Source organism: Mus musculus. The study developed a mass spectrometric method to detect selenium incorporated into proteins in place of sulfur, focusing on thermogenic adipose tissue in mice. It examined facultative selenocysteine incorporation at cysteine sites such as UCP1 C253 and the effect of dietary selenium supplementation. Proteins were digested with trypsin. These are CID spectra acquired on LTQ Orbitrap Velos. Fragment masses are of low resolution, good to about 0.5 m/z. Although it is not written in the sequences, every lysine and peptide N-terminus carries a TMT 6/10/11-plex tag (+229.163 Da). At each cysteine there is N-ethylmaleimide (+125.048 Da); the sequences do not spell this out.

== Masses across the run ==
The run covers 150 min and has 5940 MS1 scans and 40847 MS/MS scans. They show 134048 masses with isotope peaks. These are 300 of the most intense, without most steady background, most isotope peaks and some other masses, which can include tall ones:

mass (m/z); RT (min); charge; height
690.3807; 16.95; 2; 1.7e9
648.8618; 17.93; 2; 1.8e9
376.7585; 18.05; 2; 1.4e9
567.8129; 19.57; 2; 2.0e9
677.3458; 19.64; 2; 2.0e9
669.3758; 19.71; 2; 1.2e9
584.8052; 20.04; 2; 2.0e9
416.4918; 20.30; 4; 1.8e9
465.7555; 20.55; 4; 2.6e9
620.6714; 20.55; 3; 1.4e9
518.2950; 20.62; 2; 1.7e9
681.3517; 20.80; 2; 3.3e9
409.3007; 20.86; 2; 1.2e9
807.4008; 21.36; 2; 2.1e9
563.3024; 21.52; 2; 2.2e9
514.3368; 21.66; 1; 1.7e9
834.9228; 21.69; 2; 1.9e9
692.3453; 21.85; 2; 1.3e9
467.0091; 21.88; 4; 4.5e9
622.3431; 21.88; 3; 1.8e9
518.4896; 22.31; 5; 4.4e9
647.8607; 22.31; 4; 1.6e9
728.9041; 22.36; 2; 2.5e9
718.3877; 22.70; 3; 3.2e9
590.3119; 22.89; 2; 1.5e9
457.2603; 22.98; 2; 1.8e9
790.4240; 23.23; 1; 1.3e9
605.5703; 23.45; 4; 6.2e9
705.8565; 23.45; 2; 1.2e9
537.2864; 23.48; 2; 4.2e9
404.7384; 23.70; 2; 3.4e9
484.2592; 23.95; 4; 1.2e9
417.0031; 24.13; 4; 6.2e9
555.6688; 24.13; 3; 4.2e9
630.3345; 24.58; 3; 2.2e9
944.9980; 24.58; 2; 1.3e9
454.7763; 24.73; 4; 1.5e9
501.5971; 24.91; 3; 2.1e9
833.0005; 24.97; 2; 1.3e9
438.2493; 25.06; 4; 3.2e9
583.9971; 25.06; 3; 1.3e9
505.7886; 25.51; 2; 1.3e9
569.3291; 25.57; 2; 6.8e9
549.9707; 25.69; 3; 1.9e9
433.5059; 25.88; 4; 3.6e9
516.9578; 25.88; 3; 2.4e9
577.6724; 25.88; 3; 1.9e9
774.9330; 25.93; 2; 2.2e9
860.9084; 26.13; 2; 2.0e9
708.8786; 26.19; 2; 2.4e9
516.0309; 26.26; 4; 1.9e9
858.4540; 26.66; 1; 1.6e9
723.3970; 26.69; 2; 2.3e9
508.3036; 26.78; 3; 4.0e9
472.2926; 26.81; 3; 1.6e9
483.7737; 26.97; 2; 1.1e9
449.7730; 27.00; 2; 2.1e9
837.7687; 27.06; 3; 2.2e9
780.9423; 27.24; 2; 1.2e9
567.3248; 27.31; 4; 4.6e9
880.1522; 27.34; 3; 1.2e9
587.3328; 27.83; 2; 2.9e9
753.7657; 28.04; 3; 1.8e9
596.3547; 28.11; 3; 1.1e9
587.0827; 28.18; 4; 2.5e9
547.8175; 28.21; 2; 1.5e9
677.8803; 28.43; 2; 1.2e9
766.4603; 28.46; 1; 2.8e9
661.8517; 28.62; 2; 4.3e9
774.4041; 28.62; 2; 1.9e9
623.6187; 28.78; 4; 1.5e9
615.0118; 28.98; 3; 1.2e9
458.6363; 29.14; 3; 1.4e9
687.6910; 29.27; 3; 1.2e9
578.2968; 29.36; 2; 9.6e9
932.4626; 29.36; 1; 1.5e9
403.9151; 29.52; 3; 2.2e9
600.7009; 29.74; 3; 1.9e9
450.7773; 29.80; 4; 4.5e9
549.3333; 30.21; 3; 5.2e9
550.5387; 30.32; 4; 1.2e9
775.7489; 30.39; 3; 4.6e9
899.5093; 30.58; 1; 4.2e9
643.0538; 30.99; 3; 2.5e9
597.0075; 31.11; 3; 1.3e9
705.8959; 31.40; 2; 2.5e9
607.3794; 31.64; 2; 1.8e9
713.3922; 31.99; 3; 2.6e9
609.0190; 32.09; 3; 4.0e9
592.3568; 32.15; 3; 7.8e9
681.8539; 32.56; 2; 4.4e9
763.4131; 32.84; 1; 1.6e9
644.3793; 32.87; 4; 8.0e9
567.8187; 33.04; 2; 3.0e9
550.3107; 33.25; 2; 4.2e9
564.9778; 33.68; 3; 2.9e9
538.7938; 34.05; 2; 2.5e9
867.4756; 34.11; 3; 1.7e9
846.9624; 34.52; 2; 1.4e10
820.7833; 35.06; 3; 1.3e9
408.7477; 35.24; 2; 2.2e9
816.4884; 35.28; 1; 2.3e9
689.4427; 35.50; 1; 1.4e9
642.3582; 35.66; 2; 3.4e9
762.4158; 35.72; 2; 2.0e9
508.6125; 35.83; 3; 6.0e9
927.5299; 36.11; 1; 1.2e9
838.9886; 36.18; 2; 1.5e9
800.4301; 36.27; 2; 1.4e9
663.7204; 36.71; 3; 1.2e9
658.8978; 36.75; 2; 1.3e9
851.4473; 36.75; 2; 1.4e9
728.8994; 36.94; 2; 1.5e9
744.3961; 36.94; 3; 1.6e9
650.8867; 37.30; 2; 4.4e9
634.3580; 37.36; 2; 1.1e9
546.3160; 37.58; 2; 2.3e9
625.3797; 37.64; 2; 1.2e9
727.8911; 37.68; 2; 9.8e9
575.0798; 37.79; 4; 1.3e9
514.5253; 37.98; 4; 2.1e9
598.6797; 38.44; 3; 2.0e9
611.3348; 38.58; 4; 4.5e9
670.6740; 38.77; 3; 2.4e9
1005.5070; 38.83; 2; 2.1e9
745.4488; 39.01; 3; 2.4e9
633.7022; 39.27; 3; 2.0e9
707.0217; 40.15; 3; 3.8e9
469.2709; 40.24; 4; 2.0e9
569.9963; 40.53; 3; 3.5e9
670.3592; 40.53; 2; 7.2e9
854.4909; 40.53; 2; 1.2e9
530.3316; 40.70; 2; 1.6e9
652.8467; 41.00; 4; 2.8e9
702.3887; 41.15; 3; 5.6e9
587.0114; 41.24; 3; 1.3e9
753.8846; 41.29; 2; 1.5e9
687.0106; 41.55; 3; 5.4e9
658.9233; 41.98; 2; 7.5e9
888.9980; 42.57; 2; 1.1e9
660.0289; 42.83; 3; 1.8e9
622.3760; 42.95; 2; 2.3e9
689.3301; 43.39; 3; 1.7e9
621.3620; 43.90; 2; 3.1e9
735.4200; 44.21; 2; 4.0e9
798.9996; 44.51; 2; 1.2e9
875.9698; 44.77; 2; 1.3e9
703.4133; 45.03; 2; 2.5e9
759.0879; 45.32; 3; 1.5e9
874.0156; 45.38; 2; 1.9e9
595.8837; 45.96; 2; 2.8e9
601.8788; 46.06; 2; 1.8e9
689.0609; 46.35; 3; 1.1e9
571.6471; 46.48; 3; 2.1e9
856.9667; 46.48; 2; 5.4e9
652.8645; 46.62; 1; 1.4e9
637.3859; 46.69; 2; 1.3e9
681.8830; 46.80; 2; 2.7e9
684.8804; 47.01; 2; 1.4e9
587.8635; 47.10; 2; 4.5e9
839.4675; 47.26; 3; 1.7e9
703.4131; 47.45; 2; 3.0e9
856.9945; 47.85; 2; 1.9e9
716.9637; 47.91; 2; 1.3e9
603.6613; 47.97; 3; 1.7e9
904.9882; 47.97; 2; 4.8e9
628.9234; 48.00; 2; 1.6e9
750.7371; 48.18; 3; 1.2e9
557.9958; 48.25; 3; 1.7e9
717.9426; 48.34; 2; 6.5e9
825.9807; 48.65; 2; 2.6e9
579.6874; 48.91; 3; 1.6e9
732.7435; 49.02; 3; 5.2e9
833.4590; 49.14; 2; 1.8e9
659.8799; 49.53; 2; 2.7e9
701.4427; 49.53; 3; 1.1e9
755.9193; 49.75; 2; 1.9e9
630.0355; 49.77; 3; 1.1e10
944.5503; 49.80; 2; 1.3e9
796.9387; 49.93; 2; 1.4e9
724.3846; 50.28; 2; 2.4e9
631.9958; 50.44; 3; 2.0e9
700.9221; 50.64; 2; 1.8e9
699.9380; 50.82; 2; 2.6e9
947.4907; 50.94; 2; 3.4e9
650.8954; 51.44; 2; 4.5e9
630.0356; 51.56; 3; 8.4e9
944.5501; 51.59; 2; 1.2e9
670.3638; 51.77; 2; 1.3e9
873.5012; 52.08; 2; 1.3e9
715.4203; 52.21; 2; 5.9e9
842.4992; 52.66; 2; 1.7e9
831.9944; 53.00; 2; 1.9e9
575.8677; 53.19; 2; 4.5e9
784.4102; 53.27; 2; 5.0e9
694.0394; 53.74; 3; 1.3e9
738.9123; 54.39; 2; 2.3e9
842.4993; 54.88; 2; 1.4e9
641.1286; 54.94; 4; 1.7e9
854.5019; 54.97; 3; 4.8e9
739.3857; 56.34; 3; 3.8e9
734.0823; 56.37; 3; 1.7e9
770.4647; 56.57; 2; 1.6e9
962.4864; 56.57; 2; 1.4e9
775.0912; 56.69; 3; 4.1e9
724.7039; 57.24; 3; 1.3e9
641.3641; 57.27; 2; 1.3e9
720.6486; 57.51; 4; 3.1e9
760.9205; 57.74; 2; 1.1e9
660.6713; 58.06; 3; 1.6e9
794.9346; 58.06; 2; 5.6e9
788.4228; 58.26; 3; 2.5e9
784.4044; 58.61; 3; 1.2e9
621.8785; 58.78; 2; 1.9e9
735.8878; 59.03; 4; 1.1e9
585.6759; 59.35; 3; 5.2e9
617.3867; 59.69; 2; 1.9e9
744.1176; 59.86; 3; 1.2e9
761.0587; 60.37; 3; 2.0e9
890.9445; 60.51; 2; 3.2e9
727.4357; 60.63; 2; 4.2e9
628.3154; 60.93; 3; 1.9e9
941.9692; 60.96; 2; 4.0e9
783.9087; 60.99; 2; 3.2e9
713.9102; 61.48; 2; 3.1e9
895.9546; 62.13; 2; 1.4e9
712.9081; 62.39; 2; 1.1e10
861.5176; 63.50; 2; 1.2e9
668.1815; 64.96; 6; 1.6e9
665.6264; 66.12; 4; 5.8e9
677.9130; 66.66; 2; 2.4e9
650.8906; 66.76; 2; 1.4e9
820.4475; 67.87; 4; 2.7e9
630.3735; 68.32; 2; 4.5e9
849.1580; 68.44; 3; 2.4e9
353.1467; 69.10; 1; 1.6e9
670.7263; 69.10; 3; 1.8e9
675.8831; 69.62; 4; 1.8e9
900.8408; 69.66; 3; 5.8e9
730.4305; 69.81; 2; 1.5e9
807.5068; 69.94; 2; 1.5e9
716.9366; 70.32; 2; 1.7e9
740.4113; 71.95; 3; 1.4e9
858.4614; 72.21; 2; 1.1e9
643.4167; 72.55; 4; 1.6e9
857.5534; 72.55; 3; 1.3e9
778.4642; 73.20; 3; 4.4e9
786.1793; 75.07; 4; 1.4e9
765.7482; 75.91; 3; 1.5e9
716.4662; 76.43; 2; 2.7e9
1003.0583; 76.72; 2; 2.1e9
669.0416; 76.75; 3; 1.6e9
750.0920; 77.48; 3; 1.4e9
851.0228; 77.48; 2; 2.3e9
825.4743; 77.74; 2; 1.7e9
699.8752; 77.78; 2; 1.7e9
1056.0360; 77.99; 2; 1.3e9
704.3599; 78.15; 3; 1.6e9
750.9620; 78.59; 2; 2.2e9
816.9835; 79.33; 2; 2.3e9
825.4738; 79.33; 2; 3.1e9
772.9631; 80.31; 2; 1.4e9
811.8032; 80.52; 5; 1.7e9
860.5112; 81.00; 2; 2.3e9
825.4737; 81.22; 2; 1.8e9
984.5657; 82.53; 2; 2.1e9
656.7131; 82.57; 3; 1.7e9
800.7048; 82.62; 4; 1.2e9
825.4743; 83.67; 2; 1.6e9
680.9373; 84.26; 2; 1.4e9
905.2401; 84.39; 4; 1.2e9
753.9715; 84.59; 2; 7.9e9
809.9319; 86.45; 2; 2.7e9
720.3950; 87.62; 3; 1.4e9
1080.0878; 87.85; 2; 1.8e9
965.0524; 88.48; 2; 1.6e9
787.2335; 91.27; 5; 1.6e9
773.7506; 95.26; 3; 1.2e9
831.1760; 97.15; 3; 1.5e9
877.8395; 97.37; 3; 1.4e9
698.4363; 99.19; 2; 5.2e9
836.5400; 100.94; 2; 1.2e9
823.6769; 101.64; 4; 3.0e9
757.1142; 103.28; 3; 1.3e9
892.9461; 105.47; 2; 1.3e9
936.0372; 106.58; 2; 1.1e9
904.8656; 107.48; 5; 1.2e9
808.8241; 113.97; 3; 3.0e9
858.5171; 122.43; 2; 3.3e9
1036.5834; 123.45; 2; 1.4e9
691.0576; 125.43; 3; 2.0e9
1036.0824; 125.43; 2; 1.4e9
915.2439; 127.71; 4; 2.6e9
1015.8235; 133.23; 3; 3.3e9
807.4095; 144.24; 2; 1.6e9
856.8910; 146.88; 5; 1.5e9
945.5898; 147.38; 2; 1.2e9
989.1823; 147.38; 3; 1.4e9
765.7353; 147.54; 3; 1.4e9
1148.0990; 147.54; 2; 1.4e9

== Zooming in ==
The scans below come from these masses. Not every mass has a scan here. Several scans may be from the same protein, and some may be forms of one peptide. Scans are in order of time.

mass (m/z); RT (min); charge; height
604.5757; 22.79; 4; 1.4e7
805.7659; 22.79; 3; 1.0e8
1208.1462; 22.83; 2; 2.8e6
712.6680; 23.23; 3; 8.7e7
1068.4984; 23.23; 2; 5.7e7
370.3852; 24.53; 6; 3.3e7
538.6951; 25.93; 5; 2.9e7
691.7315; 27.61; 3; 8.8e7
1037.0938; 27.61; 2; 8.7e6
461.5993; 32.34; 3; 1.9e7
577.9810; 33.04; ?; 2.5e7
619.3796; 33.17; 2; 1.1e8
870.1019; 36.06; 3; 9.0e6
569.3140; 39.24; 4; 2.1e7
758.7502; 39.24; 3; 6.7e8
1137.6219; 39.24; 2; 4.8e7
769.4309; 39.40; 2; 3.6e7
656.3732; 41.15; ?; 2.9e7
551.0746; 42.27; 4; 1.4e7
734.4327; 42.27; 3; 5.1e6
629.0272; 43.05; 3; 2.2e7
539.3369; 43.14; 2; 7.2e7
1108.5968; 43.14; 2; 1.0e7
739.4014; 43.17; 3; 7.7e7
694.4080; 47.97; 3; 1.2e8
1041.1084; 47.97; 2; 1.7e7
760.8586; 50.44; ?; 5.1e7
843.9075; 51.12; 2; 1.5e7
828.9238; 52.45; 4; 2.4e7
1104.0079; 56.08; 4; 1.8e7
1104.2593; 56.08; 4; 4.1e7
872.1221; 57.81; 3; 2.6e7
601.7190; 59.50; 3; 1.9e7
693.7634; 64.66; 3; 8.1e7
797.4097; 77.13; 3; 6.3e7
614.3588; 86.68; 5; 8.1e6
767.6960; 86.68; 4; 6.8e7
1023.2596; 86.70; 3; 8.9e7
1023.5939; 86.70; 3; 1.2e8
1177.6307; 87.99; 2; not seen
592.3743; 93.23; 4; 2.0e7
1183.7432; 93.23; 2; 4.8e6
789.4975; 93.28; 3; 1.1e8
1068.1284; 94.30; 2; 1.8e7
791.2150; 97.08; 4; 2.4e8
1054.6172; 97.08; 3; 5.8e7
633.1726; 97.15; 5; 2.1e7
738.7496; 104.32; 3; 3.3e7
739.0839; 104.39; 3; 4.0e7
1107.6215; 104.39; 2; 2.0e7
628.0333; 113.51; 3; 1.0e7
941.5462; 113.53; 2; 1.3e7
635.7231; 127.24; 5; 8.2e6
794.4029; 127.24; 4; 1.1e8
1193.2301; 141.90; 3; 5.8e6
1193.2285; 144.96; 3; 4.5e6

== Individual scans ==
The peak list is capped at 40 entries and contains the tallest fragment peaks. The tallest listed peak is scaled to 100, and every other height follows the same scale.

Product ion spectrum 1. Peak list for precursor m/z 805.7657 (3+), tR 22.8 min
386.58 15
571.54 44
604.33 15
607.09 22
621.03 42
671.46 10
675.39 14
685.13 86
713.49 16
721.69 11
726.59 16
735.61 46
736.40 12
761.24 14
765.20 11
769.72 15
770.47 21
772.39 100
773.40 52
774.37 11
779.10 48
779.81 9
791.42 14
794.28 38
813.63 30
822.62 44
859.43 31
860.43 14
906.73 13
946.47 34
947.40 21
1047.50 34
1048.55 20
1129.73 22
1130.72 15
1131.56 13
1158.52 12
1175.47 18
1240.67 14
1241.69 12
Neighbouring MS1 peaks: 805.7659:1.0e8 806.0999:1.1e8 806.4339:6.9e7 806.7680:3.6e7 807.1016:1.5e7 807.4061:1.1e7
Peaks accounted for: 604.33 [y2], 675.39 [y3], 772.39 [y4], 859.43 [y5], 946.47 [y6], 1047.50 [y7], 1175.47 [y8], 571.54 [b9++], 1240.67 [b10], 621.03 [b10++], 685.13 [b11++], 735.61 [b12++], 779.10 [b13++], 822.62 [b14++], 906.73 [b16++], 1158.52 [y8-NH3], 726.59 [b12-H2O++], 813.63 [b14-H2O++], 773.40 [y4 isotope], 860.43 [y5 isotope], 947.40 [y6 isotope], 1048.55 [y7 isotope], 1241.69 [b10 isotope]
Proposed peptide: RGPEVTSQGVQTSSPACK, probability 99%
Source protein: Ataxin 2 (Atxn2, E9QM77)

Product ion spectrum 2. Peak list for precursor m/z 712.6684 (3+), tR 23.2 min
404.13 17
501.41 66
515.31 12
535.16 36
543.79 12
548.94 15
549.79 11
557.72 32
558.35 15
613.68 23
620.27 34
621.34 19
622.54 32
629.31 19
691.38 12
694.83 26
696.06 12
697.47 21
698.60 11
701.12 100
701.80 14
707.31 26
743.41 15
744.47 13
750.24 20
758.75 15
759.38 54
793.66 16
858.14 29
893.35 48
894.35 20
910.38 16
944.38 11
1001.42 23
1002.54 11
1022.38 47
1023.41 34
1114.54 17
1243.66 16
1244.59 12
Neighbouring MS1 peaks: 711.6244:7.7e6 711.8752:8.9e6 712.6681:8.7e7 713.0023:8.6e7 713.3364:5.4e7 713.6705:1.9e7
Peaks accounted for: 404.13 [y3], 620.27 [y5], 707.31 [y6], 893.35 [y7], 1022.38 [y8], 697.47 [y12++], 629.31 [b4], 743.41 [b5], 944.38 [b7], 1001.42 [b8], 501.41 [b8++], 1114.54 [b9], 557.72 [b9++], 1243.66 [b10], 622.54 [b10++], 758.75 [b12++], 548.94 [b9-H2O++], 894.35 [y7 isotope], 1002.54 [b8 isotope], 1023.41 [y8 isotope], 1244.59 [b10 isotope]
Proposed peptide: ANDVNSNGIEWSSENDR, probability 99%
Source protein: cGMP-inhibited 3',5'-cyclic phosphodiesterase 3B (Pde3b, Q61409)

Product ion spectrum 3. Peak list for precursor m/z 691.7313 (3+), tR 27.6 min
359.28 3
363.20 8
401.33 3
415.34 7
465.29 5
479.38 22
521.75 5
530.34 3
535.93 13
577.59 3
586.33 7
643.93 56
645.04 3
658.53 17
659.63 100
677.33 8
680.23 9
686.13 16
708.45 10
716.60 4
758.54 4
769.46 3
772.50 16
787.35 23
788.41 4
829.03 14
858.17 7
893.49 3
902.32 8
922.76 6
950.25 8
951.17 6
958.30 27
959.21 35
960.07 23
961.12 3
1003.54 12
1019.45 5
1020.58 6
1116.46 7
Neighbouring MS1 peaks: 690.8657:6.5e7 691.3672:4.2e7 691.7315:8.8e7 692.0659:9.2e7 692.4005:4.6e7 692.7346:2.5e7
Peaks accounted for: 530.34 [y4], 658.53 [y5], 787.35 [y6], 902.32 [y7], 1003.54 [y8], 1116.46 [y9], 858.17 [y12++], 359.28 [b1], 716.60 [b2], 415.34 [b3++], 479.38 [b4++], 535.93 [b5++], 586.33 [b6++], 643.93 [b7++], 708.45 [b8++], 772.50 [b9++], 829.03 [b10++], 950.25 [b12++], 686.13 [precursor-H2O+++], 788.41 [y6 isotope]
Proposed peptide: EKLQLTDEQLQNR, probability 99%
Source protein: von Willebrand factor A domain-containing protein 8 (Vwa8, Q8CC88)

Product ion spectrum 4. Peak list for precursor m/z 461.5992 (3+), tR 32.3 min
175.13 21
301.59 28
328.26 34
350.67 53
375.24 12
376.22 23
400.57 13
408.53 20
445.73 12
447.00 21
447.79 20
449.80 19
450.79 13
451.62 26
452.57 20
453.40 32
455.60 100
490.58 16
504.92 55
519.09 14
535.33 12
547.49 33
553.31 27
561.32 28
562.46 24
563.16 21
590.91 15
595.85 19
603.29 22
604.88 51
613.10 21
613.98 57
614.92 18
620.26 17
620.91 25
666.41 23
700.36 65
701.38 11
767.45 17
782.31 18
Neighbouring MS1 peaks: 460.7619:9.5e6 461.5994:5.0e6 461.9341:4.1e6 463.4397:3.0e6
Peaks accounted for: 175.13 [y1], 375.24 [y3], 603.29 [y4], 700.36 [y5], 350.67 [y5++], 504.92 [b6++], 561.32 [b7++], 604.88 [b8++], 595.85 [b8-H2O++], 455.60 [precursor-H2O+++], 701.38 [y5 isotope]
Proposed peptide: RPSLPCISR, probability 99%
Source protein: cGMP-inhibited 3',5'-cyclic phosphodiesterase 3B (Pde3b, Q61409)

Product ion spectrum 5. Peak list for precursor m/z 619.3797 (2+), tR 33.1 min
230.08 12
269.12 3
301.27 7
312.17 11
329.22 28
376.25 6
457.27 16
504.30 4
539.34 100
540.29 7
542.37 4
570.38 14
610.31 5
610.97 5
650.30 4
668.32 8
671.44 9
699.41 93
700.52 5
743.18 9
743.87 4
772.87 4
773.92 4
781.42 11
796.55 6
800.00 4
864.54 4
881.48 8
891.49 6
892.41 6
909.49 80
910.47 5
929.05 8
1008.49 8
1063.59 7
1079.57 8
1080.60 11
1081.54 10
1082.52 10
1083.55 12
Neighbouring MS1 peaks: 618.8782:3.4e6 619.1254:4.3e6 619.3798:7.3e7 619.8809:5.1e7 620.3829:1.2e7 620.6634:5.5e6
Peaks accounted for: 539.34 [y5], 668.32 [y6], 781.42 [y7], 909.49 [y8], 457.27 [b2], 570.38 [b3], 699.41 [b4], 796.55 [b5], 1063.59 [b8], 312.17 [y3-NH3], 650.30 [y6-H2O], 301.27 [a1], 542.37 [a3], 671.44 [a4], 881.48 [a6], 329.22 [b1 or y3], 610.31 [precursor-H2O++], 540.29 [y5 isotope], 700.52 [b4 isotope], 910.47 [y8 isotope]
Proposed peptide: VQLEPIPGR, probability 99%
Source protein: Deoxyguanosine kinase, mitochondrial (Dguok, Q9QX60)

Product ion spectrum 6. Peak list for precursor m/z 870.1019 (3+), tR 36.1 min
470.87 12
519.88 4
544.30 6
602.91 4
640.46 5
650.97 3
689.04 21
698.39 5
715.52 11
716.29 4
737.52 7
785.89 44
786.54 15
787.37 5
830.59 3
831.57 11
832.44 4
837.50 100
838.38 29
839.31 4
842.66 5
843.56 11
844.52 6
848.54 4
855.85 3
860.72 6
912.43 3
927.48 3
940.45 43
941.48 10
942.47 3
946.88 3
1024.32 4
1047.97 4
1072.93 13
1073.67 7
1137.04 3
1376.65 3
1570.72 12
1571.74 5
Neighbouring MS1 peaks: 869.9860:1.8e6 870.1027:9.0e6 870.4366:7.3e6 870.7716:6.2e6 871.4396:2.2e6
Peaks accounted for: 698.39 [y6], 927.48 [y9], 640.46 [y13++], 1376.65 [y14], 689.04 [y14++], 737.52 [y15++], 1570.72 [y16], 785.89 [y16++], 715.52 [b5], 912.43 [b16++], 940.45 [b7-H3PO4], 470.87 [b7-H3PO4++], 843.56 [a6], 837.50 [precursor-H3PO4+++], 941.48 [b7-H3PO4 isotope], 1571.74 [y16 isotope]
Proposed peptide: DAPAMRS(ph)PPPPPASAASPPESLR, probability 85%
Source protein: cGMP-inhibited 3',5'-cyclic phosphodiesterase 3B (Pde3b, Q61409)

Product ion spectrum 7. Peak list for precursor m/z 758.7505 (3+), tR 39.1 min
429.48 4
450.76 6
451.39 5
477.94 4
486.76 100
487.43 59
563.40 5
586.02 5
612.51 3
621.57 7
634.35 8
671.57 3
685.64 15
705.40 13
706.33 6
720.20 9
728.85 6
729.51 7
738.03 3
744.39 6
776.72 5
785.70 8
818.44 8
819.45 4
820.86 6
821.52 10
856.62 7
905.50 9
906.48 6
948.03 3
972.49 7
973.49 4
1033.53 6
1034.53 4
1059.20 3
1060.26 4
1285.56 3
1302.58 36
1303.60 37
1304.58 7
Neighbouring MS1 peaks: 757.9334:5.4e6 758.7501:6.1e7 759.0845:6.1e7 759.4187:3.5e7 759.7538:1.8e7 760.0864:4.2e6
Peaks accounted for: 563.40 [y5], 634.35 [y6], 705.40 [y7], 818.44 [y8], 905.50 [y9], 1033.53 [y10], 1302.58 [y13], 729.51 [b4], 972.49 [b6], 486.76 [b6++], 621.57 [b9++], 685.64 [b10++], 728.85 [b11++], 785.70 [b12++], 820.86 [b13++], 856.62 [b14++], 720.20 [b11-H2O++ or b11-NH3++], 706.33 [y7 isotope], 819.45 [y8 isotope], 906.48 [y9 isotope], 973.49 [b6 isotope], 1034.53 [y10 isotope], 1303.60 [y13 isotope]
Proposed peptide: LRETQDPTAQSLAASLSTR, probability 99%
Source protein: von Willebrand factor A domain-containing protein 8 (Vwa8, Q8CC88)

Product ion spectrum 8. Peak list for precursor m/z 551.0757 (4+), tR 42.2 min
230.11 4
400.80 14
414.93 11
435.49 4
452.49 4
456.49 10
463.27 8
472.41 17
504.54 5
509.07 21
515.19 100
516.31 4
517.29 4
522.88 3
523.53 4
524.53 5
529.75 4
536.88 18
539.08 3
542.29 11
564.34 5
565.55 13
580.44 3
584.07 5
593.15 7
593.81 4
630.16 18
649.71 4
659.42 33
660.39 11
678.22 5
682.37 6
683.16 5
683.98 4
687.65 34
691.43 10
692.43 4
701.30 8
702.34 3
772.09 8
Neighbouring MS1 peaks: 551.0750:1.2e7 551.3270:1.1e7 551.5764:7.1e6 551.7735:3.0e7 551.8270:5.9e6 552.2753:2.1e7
Peaks accounted for: 463.27 [y2], 659.42 [y4], 565.55 [y6++], 630.16 [y7++], 687.65 [y8++], 691.43 [b4], 414.93 [b5++], 472.41 [b6++], 536.88 [b7++], 772.09 [b9++], 515.19 [b9+++], 509.07 [y5++ or b9-H2O+++], 660.39 [y4 isotope], 692.43 [b4 isotope]
Proposed peptide: FAWGHDELKPVSK, probability 99%
Source protein: Endoplasmic reticulum mannosyl-oligosaccharide 1,2-alpha-mannosidase (Man1b1, A2AJ15)

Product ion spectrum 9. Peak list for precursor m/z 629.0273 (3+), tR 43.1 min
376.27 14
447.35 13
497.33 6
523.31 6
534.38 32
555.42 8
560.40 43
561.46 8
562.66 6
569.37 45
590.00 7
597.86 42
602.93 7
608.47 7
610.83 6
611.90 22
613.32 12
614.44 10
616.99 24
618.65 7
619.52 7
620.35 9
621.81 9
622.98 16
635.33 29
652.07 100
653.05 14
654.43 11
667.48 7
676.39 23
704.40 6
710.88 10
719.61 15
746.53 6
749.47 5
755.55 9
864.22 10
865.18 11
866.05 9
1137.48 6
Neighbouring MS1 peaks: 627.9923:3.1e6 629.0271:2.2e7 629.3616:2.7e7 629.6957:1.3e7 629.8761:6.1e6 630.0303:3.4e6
Peaks accounted for: 376.27 [y1], 447.35 [y2], 534.38 [y3], 635.33 [y4], 749.47 [b4], 1137.48 [b8], 676.39 [b10++], 755.55 [b12++], 616.99 [b9-H2O++], 667.48 [b10-H2O++], 710.88 [b11-H2O++], 746.53 [b12-H2O++]
Proposed peptide: REFSPFGSITSAK, probability 99%
Source protein: Polyadenylate-binding protein (Pabpc4, Q6PHQ9)

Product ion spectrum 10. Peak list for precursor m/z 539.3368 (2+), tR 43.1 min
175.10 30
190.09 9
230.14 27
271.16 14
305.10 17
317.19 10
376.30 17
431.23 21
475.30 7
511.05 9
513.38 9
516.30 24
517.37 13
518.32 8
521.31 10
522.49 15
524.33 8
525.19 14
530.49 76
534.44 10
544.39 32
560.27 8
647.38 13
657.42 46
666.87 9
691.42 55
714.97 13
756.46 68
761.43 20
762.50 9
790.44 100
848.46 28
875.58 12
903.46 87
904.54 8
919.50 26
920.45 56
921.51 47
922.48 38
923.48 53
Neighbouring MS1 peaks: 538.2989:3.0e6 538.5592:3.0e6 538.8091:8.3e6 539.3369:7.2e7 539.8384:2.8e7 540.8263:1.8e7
Peaks accounted for: 175.10 [y1], 534.44 [y4], 647.38 [y5], 761.43 [y6], 317.19 [b1], 431.23 [b2], 544.39 [b3], 657.42 [b4], 756.46 [b5], 903.46 [b6], 305.10 [y2-NH3], 516.30 [a3], 875.58 [a6], 530.49 [precursor-H2O++], 762.50 [y6 isotope], 904.54 [b6 isotope]
Proposed peptide: SNLLVFR, probability 80%; else SNLFVLR, probability 10%
The evidence is split between these peptides.

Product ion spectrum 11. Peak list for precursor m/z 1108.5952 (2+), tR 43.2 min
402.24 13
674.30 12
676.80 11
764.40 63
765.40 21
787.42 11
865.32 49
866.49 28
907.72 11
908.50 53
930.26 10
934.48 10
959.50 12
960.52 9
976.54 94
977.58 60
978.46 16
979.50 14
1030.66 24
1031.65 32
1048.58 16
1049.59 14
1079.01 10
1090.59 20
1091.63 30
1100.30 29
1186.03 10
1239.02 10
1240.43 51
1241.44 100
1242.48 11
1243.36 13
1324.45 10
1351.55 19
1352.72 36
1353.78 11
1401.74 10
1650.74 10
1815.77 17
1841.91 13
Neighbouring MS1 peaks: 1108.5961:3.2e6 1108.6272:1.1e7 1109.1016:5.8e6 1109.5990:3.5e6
Peaks accounted for: 976.54 [y4], 1091.63 [y5], 676.80 [y7++], 402.24 [b2], 865.32 [b6], 978.46 [b7], 1240.43 [b9], 959.50 [y4-NH3], 1650.74 [y10-NH3], 1100.30 [precursor-NH3++], 866.49 [b6 isotope], 960.52 [y4-NH3 isotope], 977.58 [y4 isotope]
Proposed peptide: GDFSNDIFDNKEK, probability 90%
Source protein: Interferon-induced, double-stranded RNA-activated protein kinase (Eif2ak2, Q03963)

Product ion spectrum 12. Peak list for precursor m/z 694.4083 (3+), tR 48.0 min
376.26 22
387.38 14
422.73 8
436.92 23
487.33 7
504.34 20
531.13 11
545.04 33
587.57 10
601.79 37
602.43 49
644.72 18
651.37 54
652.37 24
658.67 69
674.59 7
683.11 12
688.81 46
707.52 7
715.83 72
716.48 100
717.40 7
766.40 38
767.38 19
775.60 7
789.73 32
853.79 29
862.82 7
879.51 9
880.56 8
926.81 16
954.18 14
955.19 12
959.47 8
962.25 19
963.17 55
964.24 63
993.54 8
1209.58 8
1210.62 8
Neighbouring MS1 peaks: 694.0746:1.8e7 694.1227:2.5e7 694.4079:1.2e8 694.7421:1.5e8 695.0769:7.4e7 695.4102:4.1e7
Peaks accounted for: 376.26 [y1], 504.34 [y2], 651.37 [y3], 766.40 [y4], 879.51 [y5], 993.54 [y6], 1209.58 [y8], 587.57 [b1], 387.38 [b2++], 436.92 [b3++], 959.47 [b4], 545.04 [b5++], 601.79 [b6++], 658.67 [b7++], 715.83 [b8++], 789.73 [b9++], 853.79 [b10++], 487.33 [y2-NH3], 688.81 [precursor-H2O+++], 652.37 [y3 isotope], 767.38 [y4 isotope]
Proposed peptide: KWVSENLDFQK, probability 99%
Source protein: Endoplasmic reticulum mannosyl-oligosaccharide 1,2-alpha-mannosidase (Man1b1, A2AJ15)

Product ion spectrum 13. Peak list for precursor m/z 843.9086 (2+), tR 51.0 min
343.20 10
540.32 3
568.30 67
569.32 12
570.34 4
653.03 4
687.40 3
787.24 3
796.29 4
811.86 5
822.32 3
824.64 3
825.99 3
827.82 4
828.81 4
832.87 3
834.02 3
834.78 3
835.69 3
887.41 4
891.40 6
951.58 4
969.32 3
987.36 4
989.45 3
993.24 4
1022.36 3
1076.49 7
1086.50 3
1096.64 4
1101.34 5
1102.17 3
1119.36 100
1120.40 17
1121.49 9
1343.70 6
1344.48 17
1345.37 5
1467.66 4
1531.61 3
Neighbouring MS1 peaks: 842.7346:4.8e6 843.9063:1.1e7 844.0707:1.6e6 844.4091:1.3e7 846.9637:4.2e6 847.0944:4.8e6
Peaks accounted for: 796.29 [y6], 1022.36 [y8], 1119.36 [y9], 1344.48 [y11], 343.20 [b1], 568.30 [b3], 891.40 [b6], 1076.49 [b8], 1467.66 [b10], 1101.34 [y9-H2O], 540.32 [a3], 569.32 [b3 isotope], 1102.17 [y9-H2O isotope], 1120.40 [y9 isotope], 1345.37 [y11 isotope]
Proposed peptide: LPQPPEGQCYSN, probability 99%
Source protein: Ubiquitin-conjugating enzyme E2 variant 1 (Ube2v1, Q9CZY3)

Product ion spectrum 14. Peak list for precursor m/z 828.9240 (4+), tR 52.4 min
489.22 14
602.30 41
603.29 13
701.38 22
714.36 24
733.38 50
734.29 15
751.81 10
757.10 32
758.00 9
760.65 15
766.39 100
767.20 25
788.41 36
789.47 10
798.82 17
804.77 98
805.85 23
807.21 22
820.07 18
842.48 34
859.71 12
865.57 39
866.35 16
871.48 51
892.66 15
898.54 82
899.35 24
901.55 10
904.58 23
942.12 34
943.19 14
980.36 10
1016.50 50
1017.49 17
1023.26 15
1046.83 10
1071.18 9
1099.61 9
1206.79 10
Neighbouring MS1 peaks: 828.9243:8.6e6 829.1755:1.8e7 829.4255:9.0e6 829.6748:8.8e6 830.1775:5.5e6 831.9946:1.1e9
Peaks accounted for: 489.22 [y4], 602.30 [y5], 701.38 [y6], 788.41 [y7], 901.55 [y8], 1016.50 [y9], 1071.18 [b14++], 1099.61 [b15++], 733.38 [b15+++], 766.39 [b16+++], 1206.79 [b17++], 804.77 [b17+++], 842.48 [b18+++], 871.48 [b19+++], 904.58 [b20+++], 942.12 [b21+++], 1023.26 [b23+++], 603.29 [y5 isotope], 789.47 [y7 isotope], 1017.49 [y9 isotope]
Proposed peptide: QWCKPHYQNSGGGNGVDLSVLNEAR, probability 90%
Source protein: cGMP-inhibited 3',5'-cyclic phosphodiesterase 3B (Pde3b, Q61409)

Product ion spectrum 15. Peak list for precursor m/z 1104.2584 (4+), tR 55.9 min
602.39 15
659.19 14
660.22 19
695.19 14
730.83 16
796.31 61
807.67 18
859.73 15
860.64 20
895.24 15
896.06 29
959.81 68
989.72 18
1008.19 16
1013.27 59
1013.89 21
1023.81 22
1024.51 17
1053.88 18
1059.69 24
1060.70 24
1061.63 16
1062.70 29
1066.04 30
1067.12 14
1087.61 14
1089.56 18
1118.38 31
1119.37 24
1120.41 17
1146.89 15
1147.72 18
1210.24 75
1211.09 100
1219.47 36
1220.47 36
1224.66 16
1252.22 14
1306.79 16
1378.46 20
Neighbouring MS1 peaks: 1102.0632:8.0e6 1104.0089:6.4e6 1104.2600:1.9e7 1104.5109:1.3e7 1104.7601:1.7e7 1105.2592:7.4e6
Peaks accounted for: 1118.38 [y9], 1219.47 [y10], 602.39 [b9++], 695.19 [b11++], 796.31 [b13++], 959.81 [b17++], 1023.81 [b19++], 1210.24 [b22++], 1119.37 [y9 isotope]
Proposed peptide: NPHVQQAAQNAAMGAAQGAMNQPQTQYSATPNYTYSNEM at M+1, probability 45%; else NPHVQQAAQN(deam)AAMGAAQGAMNQPQTQYSATPNYTYSNEM, probability 15%; else N(deam)PHVQQAAQNAAMGAAQGAMNQPQTQYSATPNYTYSNEM, probability 5%; else NPHVQQ(deam)AAQNAAMGAAQGAMNQPQTQYSATPNYTYSNEM, probability 5%
Source protein: Secretory carrier-associated membrane protein 5 (Scamp5, Q9JKD3), if the peptide is right

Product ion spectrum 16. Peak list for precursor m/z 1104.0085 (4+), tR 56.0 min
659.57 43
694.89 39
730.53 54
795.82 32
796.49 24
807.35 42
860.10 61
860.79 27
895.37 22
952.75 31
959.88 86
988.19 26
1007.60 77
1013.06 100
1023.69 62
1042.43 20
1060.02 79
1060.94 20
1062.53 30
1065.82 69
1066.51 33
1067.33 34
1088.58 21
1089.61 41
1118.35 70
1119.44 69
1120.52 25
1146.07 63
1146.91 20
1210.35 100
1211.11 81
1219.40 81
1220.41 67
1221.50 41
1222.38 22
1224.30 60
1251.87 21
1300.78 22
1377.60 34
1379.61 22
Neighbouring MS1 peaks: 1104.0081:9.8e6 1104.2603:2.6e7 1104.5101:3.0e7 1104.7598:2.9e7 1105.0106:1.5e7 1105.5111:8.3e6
Peaks accounted for: 1118.35 [y9], 1219.40 [y10], 1377.60 [y12], 659.57 [b10++], 694.89 [b11++], 730.53 [b12++], 795.82 [b13++], 860.10 [b15++], 895.37 [b16++], 988.19 [b18++], 1023.69 [b19++], 1146.07 [b21++], 1210.35 [b22++], 1220.41 [y10 isotope]
Proposed peptide: NPHVQQAAQNAAMGAAQGAMNQPQTQYSATPNYTYSNEM, probability 90%
Source protein: Secretory carrier-associated membrane protein 5 (Scamp5, Q9JKD3)

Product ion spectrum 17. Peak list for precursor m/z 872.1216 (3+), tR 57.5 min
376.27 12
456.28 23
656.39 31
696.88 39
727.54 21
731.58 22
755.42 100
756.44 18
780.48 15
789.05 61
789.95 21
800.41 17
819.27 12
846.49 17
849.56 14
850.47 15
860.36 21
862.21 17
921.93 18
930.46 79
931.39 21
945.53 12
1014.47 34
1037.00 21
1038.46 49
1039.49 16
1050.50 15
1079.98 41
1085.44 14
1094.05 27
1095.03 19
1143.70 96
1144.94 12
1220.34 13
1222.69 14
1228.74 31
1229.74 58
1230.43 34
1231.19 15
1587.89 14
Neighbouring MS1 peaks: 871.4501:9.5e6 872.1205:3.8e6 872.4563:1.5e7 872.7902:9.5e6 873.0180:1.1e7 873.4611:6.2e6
Peaks accounted for: 456.28 [y4], 696.88 [y12++], 789.05 [y14++], 930.46 [y16++], 1037.00 [y19++], 1094.05 [y20++], 1143.70 [y21++], 656.39 [b5], 755.42 [b6], 1038.46 [b8], 1222.69 [b10], 1079.98 [b18++], 1050.50 [y10-NH3], 731.58 [y13-H2O++], 727.54 [a6], 921.93 [y16-NH3++ or y16-H2O++], 756.44 [b6 isotope], 1039.49 [b8 isotope]
Proposed peptide: VVNGGVPWPSPCPSPSSRPPSR, probability 90%
Source protein: Ataxin 2 (Atxn2, E9QM77)

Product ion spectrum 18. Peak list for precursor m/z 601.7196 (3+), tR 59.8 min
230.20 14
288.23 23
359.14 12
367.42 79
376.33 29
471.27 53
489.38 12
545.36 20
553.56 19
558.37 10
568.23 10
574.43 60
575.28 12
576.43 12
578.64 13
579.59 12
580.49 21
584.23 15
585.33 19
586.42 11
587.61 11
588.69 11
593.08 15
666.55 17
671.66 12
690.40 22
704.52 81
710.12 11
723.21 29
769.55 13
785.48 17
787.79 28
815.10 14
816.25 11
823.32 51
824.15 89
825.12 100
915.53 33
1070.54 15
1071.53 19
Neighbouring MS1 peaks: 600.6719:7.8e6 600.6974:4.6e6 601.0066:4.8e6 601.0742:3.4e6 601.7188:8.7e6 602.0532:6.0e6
Peaks accounted for: 376.33 [y1], 367.42 [y2++], 553.56 [y5++], 666.55 [y7++], 723.21 [y8++], 359.14 [b1], 585.33 [b3], 769.55 [b5], 1070.54 [b7]
Proposed peptide: EILIAWDKK, probability 99%
Source protein: TBC1 domain family member 4 (Tbc1d4, Q8BYJ6)

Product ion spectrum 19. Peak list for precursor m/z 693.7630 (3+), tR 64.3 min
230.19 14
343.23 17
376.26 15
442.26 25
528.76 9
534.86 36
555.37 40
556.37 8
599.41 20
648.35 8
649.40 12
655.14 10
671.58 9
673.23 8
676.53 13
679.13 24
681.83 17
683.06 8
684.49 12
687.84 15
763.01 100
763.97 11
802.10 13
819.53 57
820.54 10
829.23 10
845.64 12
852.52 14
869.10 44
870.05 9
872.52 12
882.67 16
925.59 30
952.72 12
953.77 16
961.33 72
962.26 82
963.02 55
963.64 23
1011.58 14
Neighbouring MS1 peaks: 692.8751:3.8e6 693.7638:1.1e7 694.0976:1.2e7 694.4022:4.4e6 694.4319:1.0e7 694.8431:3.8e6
Peaks accounted for: 376.26 [y1], 820.54 [y3], 534.86 [y5++], 599.41 [y6++], 763.01 [y9++], 819.53 [y10++], 869.10 [y11++], 343.23 [b1], 442.26 [b2], 555.37 [b3], 882.67 [b6], 1011.58 [b7], 852.52 [b11++], 687.84 [precursor-H2O+++], 556.37 [b3 isotope]
Proposed peptide: LVLPTEEFTSKK, probability 99%
Source protein: von Willebrand factor A domain-containing protein 8 (Vwa8, Q8CC88)

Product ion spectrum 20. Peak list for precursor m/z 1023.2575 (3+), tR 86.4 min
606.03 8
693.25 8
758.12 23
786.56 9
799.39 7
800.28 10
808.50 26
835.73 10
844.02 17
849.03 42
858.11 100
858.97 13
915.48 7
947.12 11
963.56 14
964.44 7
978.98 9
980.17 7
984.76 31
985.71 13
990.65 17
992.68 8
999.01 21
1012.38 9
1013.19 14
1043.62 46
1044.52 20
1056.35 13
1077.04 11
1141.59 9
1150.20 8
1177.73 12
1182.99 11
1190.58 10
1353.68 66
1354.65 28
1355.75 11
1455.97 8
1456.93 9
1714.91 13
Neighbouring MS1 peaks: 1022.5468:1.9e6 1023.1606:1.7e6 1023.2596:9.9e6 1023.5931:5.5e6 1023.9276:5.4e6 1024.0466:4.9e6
Peaks accounted for: 1043.62 [y7], 1353.68 [y10], 1077.04 [y15++], 915.48 [b6], 693.25 [b8++], 758.12 [b9++], 808.50 [b10++], 1714.91 [b11], 858.11 [b11++], 963.56 [b13++], 1013.19 [b14++], 849.03 [b11-H2O++], 800.28 [y5-H2O or b10-NH3++], 1190.58 [y17++ or b17++], 1044.52 [y7 isotope], 1354.65 [y10 isotope]
Proposed peptide: SEEIQVIKETVPNVPQEALEK, probability 90%
Source protein: von Willebrand factor A domain-containing protein 8 (Vwa8, Q8CC88)

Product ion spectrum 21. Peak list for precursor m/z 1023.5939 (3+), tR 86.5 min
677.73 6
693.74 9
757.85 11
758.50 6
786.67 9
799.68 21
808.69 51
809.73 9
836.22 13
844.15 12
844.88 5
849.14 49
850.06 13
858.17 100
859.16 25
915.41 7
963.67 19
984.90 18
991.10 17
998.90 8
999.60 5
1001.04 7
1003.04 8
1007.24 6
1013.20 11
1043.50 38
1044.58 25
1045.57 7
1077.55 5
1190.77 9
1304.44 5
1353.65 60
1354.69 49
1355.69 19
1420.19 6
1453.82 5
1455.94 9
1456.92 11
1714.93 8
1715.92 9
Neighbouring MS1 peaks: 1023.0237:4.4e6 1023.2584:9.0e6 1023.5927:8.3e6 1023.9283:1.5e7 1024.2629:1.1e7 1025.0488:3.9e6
Peaks accounted for: 1043.50 [y7], 1353.65 [y10], 677.73 [y10++], 1077.55 [y15++], 915.41 [b6], 693.74 [b8++], 757.85 [b9++], 808.69 [b10++], 1714.93 [b11], 858.17 [b11++], 963.67 [b13++], 1013.20 [b14++], 799.68 [b10-H2O++], 849.14 [b11-H2O++], 1044.58 [y7 isotope], 1354.69 [y10 isotope], 1715.92 [b11 isotope]
Proposed peptide: SEEIQVIKETVPNVPQEALEK at M+1, probability 85%
Source protein: von Willebrand factor A domain-containing protein 8 (Vwa8, Q8CC88)

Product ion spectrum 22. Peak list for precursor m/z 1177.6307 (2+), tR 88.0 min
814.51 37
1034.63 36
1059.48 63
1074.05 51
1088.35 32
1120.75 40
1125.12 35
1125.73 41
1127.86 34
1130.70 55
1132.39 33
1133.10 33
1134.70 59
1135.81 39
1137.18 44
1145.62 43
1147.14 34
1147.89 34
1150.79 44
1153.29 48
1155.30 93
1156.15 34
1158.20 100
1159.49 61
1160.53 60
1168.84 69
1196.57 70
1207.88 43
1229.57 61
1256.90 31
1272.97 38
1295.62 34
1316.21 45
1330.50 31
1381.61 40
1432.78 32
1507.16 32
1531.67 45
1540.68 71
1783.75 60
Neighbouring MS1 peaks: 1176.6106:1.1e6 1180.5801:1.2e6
Peaks accounted for: 1196.57 [y12], 1295.62 [y13], 1540.68 [y16], 1783.75 [y18], 814.51 [b5], 1059.48 [b8], 1229.57 [b10], 1168.84 [precursor-H2O++]
Proposed peptide: IEVNESGTVASSSTAFVISAR, probability 90%
Source protein: Plasminogen activator inhibitor 1 (Serpine1, P22777)

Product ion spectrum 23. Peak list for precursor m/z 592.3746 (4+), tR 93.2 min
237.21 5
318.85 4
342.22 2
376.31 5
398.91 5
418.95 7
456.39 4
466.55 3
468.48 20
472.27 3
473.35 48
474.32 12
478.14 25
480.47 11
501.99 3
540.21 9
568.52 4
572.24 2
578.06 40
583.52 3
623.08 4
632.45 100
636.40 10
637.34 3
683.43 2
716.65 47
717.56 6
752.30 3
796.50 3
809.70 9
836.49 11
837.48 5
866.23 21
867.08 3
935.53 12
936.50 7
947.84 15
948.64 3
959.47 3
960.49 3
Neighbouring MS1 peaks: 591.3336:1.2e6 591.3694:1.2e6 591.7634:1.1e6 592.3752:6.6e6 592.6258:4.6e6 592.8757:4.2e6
Peaks accounted for: 376.31 [y1], 473.35 [y2], 237.21 [y2++], 636.40 [y3], 318.85 [y3++], 716.65 [y8++], 478.14 [y8+++], 456.39 [b2], 836.49 [b6], 935.53 [b7], 468.48 [b7++], 809.70 [b11++], 866.23 [b12++], 947.84 [b13++], 632.45 [b4-H2O], 474.32 [y2 isotope], 637.34 [y3 isotope], 837.48 [b6 isotope], 936.50 [b7 isotope]
Proposed peptide: ILPPGEVPLKDLYPK, probability 99%
Source protein: von Willebrand factor A domain-containing protein 8 (Vwa8, Q8CC88)

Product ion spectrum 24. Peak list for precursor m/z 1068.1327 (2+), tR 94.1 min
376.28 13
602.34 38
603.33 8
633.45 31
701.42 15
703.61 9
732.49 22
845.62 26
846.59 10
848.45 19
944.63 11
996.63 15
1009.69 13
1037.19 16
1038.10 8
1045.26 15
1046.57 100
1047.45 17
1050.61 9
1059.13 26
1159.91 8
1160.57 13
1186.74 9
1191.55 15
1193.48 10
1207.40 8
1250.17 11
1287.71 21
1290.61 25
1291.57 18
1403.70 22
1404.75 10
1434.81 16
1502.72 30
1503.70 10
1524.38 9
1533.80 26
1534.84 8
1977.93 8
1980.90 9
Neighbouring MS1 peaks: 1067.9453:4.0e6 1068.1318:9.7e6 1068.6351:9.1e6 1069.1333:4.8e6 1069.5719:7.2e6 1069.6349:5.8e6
Peaks accounted for: 376.28 [y1], 633.45 [y4], 732.49 [y5], 845.62 [y6], 944.63 [y7], 1186.74 [y9], 1287.71 [y10], 1434.81 [y11], 1533.80 [y12], 602.34 [b4], 701.42 [b5], 848.45 [b6], 1191.55 [b9], 1290.61 [b10], 1403.70 [b11], 1502.72 [b12], 1059.13 [precursor-H2O++], 603.33 [b4 isotope], 846.59 [y6 isotope], 1291.57 [b10 isotope], 1404.75 [b11 isotope], 1503.70 [b12 isotope], 1534.84 [y12 isotope]
Proposed peptide: LGSDVFTQNVIVGTVK, probability 99%
Source protein: Calcium-independent phospholipase A2-gamma (Pnpla8, Q8K1N1)

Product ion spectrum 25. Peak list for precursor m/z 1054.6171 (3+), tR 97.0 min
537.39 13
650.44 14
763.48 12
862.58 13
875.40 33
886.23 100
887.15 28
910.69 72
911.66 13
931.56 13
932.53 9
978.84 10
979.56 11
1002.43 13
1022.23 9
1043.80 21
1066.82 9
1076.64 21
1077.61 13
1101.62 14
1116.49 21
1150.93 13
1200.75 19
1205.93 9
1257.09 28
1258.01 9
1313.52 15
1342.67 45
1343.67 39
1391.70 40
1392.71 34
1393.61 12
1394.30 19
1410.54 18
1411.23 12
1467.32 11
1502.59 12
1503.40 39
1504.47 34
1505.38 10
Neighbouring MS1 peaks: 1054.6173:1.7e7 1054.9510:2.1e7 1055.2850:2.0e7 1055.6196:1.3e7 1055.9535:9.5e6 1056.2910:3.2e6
Peaks accounted for: 931.56 [y5], 1342.67 [y9], 886.23 [y11++], 979.56 [y13++], 1043.80 [y14++], 1150.93 [y16++], 1257.09 [y18++], 1313.52 [y19++], 1410.54 [y21++], 537.39 [b3], 650.44 [b4], 763.48 [b5], 862.58 [b6], 1076.64 [b8], 1391.70 [b11], 875.40 [b12++], 910.69 [b13++], 1066.82 [b16++], 1116.49 [b17++], 932.53 [y5 isotope], 1077.61 [b8 isotope], 1343.67 [y9 isotope], 1392.71 [b11 isotope]
Proposed peptide: LGHILVVDEADKAPTNVTCILK, probability 99%
Source protein: von Willebrand factor A domain-containing protein 8 (Vwa8, Q8CC88)

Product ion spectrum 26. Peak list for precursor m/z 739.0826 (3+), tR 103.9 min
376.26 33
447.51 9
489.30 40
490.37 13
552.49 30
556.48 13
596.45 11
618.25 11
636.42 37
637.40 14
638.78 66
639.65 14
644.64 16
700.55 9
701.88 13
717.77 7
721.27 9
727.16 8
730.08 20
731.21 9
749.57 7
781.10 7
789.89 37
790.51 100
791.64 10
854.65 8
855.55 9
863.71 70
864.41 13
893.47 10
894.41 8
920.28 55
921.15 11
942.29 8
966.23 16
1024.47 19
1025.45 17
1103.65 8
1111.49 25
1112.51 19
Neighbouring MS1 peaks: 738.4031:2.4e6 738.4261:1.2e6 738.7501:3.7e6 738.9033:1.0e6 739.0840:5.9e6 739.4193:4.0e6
Peaks accounted for: 376.26 [y1], 489.30 [y2], 636.42 [y3], 749.57 [y4], 1103.65 [y7], 552.49 [y7++], 893.47 [b6], 1024.47 [b7], 1111.49 [b8], 556.48 [b8++], 789.89 [b12++], 920.28 [b14++], 781.10 [b12-H2O++], 854.65 [y12-H2O++ or b13-H2O++], 863.71 [y12++ or b13++], 490.37 [y2 isotope], 637.40 [y3 isotope], 1112.51 [b8 isotope]
Proposed peptide: TGTLQYMSPEQLFLK at M+1, probability 99%
Source protein: Interferon-induced, double-stranded RNA-activated protein kinase (Eif2ak2, Q03963)

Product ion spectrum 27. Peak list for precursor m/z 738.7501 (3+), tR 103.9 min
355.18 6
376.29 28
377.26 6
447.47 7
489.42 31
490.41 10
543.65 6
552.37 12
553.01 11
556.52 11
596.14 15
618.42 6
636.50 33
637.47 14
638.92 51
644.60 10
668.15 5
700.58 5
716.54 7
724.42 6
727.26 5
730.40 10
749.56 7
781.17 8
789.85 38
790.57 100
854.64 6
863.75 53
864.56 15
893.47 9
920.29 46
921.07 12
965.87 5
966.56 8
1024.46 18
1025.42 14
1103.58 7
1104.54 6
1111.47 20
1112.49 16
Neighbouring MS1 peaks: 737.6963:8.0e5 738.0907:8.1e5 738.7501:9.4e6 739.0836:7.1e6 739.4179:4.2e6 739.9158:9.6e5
Peaks accounted for: 376.29 [y1], 489.42 [y2], 636.50 [y3], 749.56 [y4], 1103.58 [y7], 552.37 [y7++], 730.40 [b5], 893.47 [b6], 1024.46 [b7], 1111.47 [b8], 556.52 [b8++], 789.85 [b12++], 920.29 [b14++], 618.42 [y3-H2O], 724.42 [b11-H2O++], 596.14 [y8++ or b9-H2O++], 863.75 [y12++ or b13++], 377.26 [y1 isotope], 490.41 [y2 isotope], 637.47 [y3 isotope], 1025.42 [b7 isotope], 1104.54 [y7 isotope], 1112.49 [b8 isotope]
Proposed peptide: TGTLQYMSPEQLFLK, probability 99%
Source protein: Interferon-induced, double-stranded RNA-activated protein kinase (Eif2ak2, Q03963)

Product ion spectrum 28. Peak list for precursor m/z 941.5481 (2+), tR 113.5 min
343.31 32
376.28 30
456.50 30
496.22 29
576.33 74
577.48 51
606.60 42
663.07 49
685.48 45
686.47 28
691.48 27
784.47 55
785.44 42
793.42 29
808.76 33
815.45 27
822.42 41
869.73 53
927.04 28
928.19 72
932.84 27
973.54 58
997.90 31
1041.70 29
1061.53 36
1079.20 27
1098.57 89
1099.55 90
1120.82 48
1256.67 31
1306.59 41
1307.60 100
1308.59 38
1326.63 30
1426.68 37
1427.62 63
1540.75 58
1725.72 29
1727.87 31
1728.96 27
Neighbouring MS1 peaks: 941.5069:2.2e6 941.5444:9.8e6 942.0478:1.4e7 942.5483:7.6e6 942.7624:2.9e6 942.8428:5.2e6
Peaks accounted for: 376.28 [y1], 576.33 [y3], 691.48 [y4], 822.42 [y5], 1098.57 [y7], 1426.68 [y10], 343.31 [b1], 456.50 [b2], 685.48 [b4], 784.47 [b5], 1306.59 [b9], 932.84 [precursor-H2O++]
Proposed peptide: IITQVFEMDISK, probability 99%
Source protein: TBC1 domain family member 4 (Tbc1d4, Q8BYJ6)

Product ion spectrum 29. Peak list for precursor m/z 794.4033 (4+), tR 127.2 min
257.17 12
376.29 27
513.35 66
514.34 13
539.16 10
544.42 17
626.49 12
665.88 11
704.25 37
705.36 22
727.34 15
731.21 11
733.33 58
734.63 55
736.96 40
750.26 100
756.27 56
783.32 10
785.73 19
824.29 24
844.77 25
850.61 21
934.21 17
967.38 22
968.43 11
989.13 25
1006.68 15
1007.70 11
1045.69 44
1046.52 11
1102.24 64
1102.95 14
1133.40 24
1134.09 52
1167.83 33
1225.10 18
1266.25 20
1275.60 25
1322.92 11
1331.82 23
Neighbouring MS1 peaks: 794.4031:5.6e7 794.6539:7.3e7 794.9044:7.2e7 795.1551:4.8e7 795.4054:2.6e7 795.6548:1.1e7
Peaks accounted for: 376.29 [y1], 513.35 [y2], 257.17 [y2++], 626.49 [y3], 727.34 [y4], 539.16 [y11+++], 736.96 [y16+++], 824.29 [y18+++], 967.38 [b6], 989.13 [b14++], 1045.69 [b15++], 1102.24 [b16++], 1167.83 [b17++], 1331.82 [b20++], 1266.25 [b19-H2O++], 514.34 [y2 isotope], 968.43 [b6 isotope]
Proposed peptide: NVFDFDSYNNDMREILMNTLHK, probability 99%
Source protein: von Willebrand factor A domain-containing protein 8 (Vwa8, Q8CC88)

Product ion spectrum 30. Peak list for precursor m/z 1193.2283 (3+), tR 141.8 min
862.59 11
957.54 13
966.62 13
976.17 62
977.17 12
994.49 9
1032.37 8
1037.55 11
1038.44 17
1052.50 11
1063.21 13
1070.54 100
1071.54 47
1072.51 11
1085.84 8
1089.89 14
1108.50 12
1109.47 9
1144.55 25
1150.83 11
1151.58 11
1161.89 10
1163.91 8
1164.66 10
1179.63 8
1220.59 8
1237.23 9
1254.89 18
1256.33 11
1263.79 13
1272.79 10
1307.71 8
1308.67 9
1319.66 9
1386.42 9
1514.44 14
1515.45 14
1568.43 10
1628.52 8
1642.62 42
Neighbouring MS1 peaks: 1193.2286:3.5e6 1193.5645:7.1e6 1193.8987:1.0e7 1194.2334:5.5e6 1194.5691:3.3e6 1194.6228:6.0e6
Peaks accounted for: 1256.33 [y10], 1514.44 [y12], 957.54 [b7], 862.59 [b14++], 976.17 [b16++], 1032.37 [b17++], 1161.89 [b19++], 1254.89 [b21++], 1642.62 [b27++], 1070.54 [b8 or y8], 1515.45 [y12 isotope]
Proposed peptide: LQVDNASLPQADEIQVIEEADEEEEQMFE, probability 60%
Source protein: cGMP-inhibited 3',5'-cyclic phosphodiesterase 3B (Pde3b, Q61409), if the peptide is right

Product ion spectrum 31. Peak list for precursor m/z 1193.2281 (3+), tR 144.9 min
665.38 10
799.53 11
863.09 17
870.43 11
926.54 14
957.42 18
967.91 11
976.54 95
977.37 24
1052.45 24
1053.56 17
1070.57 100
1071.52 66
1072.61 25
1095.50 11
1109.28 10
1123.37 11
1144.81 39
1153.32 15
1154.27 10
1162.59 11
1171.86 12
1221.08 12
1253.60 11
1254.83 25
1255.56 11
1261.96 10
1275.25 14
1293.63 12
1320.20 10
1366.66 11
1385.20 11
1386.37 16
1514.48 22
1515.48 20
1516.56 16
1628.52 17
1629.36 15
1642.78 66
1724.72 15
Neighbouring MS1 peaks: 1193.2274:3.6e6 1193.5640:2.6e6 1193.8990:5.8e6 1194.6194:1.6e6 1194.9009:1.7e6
Peaks accounted for: 1514.48 [y12], 799.53 [b5], 870.43 [b6], 957.42 [b7], 1070.57 [b8], 1366.66 [b11], 926.54 [b15++], 1254.83 [b21++], 1052.45 [b8-H2O or y8-H2O], 1071.52 [b8 isotope], 1515.48 [y12 isotope]
Proposed peptide: LQVDNASLPQADEIQVIEEADEEEEQMFE, probability 85%
Source protein: cGMP-inhibited 3',5'-cyclic phosphodiesterase 3B (Pde3b, Q61409)

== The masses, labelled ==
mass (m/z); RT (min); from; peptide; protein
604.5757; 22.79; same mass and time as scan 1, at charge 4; RGPEVTSQGVQTSSPACK; Atxn2
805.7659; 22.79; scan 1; RGPEVTSQGVQTSSPACK; Atxn2
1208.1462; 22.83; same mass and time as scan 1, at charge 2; RGPEVTSQGVQTSSPACK; Atxn2
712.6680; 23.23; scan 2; ANDVNSNGIEWSSENDR; Pde3b
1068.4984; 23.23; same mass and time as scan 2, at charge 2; ANDVNSNGIEWSSENDR; Pde3b
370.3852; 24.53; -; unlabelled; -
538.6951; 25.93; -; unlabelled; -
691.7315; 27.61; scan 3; EKLQLTDEQLQNR; Vwa8
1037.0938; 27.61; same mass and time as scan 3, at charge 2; EKLQLTDEQLQNR; Vwa8
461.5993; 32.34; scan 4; RPSLPCISR; Pde3b
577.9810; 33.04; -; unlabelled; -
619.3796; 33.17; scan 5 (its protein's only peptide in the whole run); VQLEPIPGR; Dguok (rests on one peptide)
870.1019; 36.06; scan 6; DAPAMRS(ph)PPPPPASAASPPESLR; Pde3b
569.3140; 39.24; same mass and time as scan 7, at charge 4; LRETQDPTAQSLAASLSTR; Vwa8
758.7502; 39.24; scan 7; LRETQDPTAQSLAASLSTR; Vwa8
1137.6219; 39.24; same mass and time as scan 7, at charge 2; LRETQDPTAQSLAASLSTR; Vwa8
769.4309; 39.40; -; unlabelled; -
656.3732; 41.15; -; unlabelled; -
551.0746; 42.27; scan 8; FAWGHDELKPVSK; Man1b1
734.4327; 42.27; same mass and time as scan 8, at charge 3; FAWGHDELKPVSK; Man1b1
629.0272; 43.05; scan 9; REFSPFGSITSAK; Pabpc4
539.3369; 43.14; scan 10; SNLLVFR (uncertain); -
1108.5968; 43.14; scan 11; GDFSNDIFDNKEK; Eif2ak2
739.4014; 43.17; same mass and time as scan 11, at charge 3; GDFSNDIFDNKEK; Eif2ak2
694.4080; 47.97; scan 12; KWVSENLDFQK; Man1b1
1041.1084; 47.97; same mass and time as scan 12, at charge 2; KWVSENLDFQK; Man1b1
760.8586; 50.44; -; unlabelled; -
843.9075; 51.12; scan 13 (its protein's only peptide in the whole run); LPQPPEGQCYSN; Ube2v1 (rests on one peptide)
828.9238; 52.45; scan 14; QWCKPHYQNSGGGNGVDLSVLNEAR; Pde3b
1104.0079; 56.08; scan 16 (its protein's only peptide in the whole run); NPHVQQAAQNAAMGAAQGAMNQPQTQYSATPNYTYSNEM; Scamp5 (rests on one peptide)
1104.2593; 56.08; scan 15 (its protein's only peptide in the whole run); NPHVQQAAQNAAMGAAQGAMNQPQTQYSATPNYTYSNEM at M+1 (only a guess); Scamp5, if the peptide is right (rests on one peptide)
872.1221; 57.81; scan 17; VVNGGVPWPSPCPSPSSRPPSR; Atxn2
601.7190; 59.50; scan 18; EILIAWDKK; Tbc1d4
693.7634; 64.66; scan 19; LVLPTEEFTSKK; Vwa8
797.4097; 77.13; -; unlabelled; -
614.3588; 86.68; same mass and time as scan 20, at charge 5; SEEIQVIKETVPNVPQEALEK; Vwa8
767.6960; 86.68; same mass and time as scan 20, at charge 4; SEEIQVIKETVPNVPQEALEK; Vwa8
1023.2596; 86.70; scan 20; SEEIQVIKETVPNVPQEALEK; Vwa8
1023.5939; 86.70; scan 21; SEEIQVIKETVPNVPQEALEK at M+1; Vwa8
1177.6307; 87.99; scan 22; IEVNESGTVASSSTAFVISAR; Serpine1
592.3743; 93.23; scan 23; ILPPGEVPLKDLYPK; Vwa8
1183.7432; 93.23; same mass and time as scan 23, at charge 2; ILPPGEVPLKDLYPK; Vwa8
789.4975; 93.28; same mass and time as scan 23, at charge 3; ILPPGEVPLKDLYPK; Vwa8
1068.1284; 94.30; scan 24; LGSDVFTQNVIVGTVK; Pnpla8
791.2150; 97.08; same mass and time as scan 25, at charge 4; LGHILVVDEADKAPTNVTCILK; Vwa8
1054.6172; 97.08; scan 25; LGHILVVDEADKAPTNVTCILK; Vwa8
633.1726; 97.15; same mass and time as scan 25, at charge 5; LGHILVVDEADKAPTNVTCILK; Vwa8
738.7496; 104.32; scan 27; TGTLQYMSPEQLFLK; Eif2ak2
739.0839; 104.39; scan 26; TGTLQYMSPEQLFLK at M+1; Eif2ak2
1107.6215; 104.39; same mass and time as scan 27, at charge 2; TGTLQYMSPEQLFLK; Eif2ak2
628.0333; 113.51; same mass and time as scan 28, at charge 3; IITQVFEMDISK; Tbc1d4
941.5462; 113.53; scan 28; IITQVFEMDISK; Tbc1d4
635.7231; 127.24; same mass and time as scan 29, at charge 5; NVFDFDSYNNDMREILMNTLHK; Vwa8
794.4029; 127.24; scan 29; NVFDFDSYNNDMREILMNTLHK; Vwa8
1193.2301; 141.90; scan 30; LQVDNASLPQADEIQVIEEADEEEEQMFE (uncertain); Pde3b, if the peptide is right
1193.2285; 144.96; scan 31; LQVDNASLPQADEIQVIEEADEEEEQMFE; Pde3b

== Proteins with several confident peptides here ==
- Scans 1 and 17: 2 peptides of Ataxin 2 (Atxn2, E9QM77). These scans cover residues 514-535 and 847-864 of its 1286 residues.
- Scans 2, 4, 6, 14 and 31: 5 peptides of cGMP-inhibited 3',5'-cyclic phosphodiesterase 3B (Pde3b, Q61409). These scans cover residues 9-31, 294-302, 314-338, 885-901 and 1072-1100 of its 1100 residues. Scan 30 may belong here too.
- Scans 3, 7, 19, 20, 21, 23, 25 and 29: 7 peptides of von Willebrand factor A domain-containing protein 8 (Vwa8, Q8CC88). These scans cover residues 554-566, 613-633, 641-659, 839-860, 1000-1021, 1204-1215 and 1427-1441 of its 1905 residues.
- Scans 8 and 12: 2 peptides of Endoplasmic reticulum mannosyl-oligosaccharide 1,2-alpha-mannosidase (Man1b1, A2AJ15). These scans cover residues 226-238 and 271-281 of its 658 residues.
- Scans 11, 26 and 27: 2 peptides of Interferon-induced, double-stranded RNA-activated protein kinase (Eif2ak2, Q03963). These scans cover residues 412-426 and 464-476 of its 515 residues.
- Scans 18 and 28: 2 peptides of TBC1 domain family member 4 (Tbc1d4, Q8BYJ6). These scans cover residues 897-905 and 1168-1179 of its 1307 residues.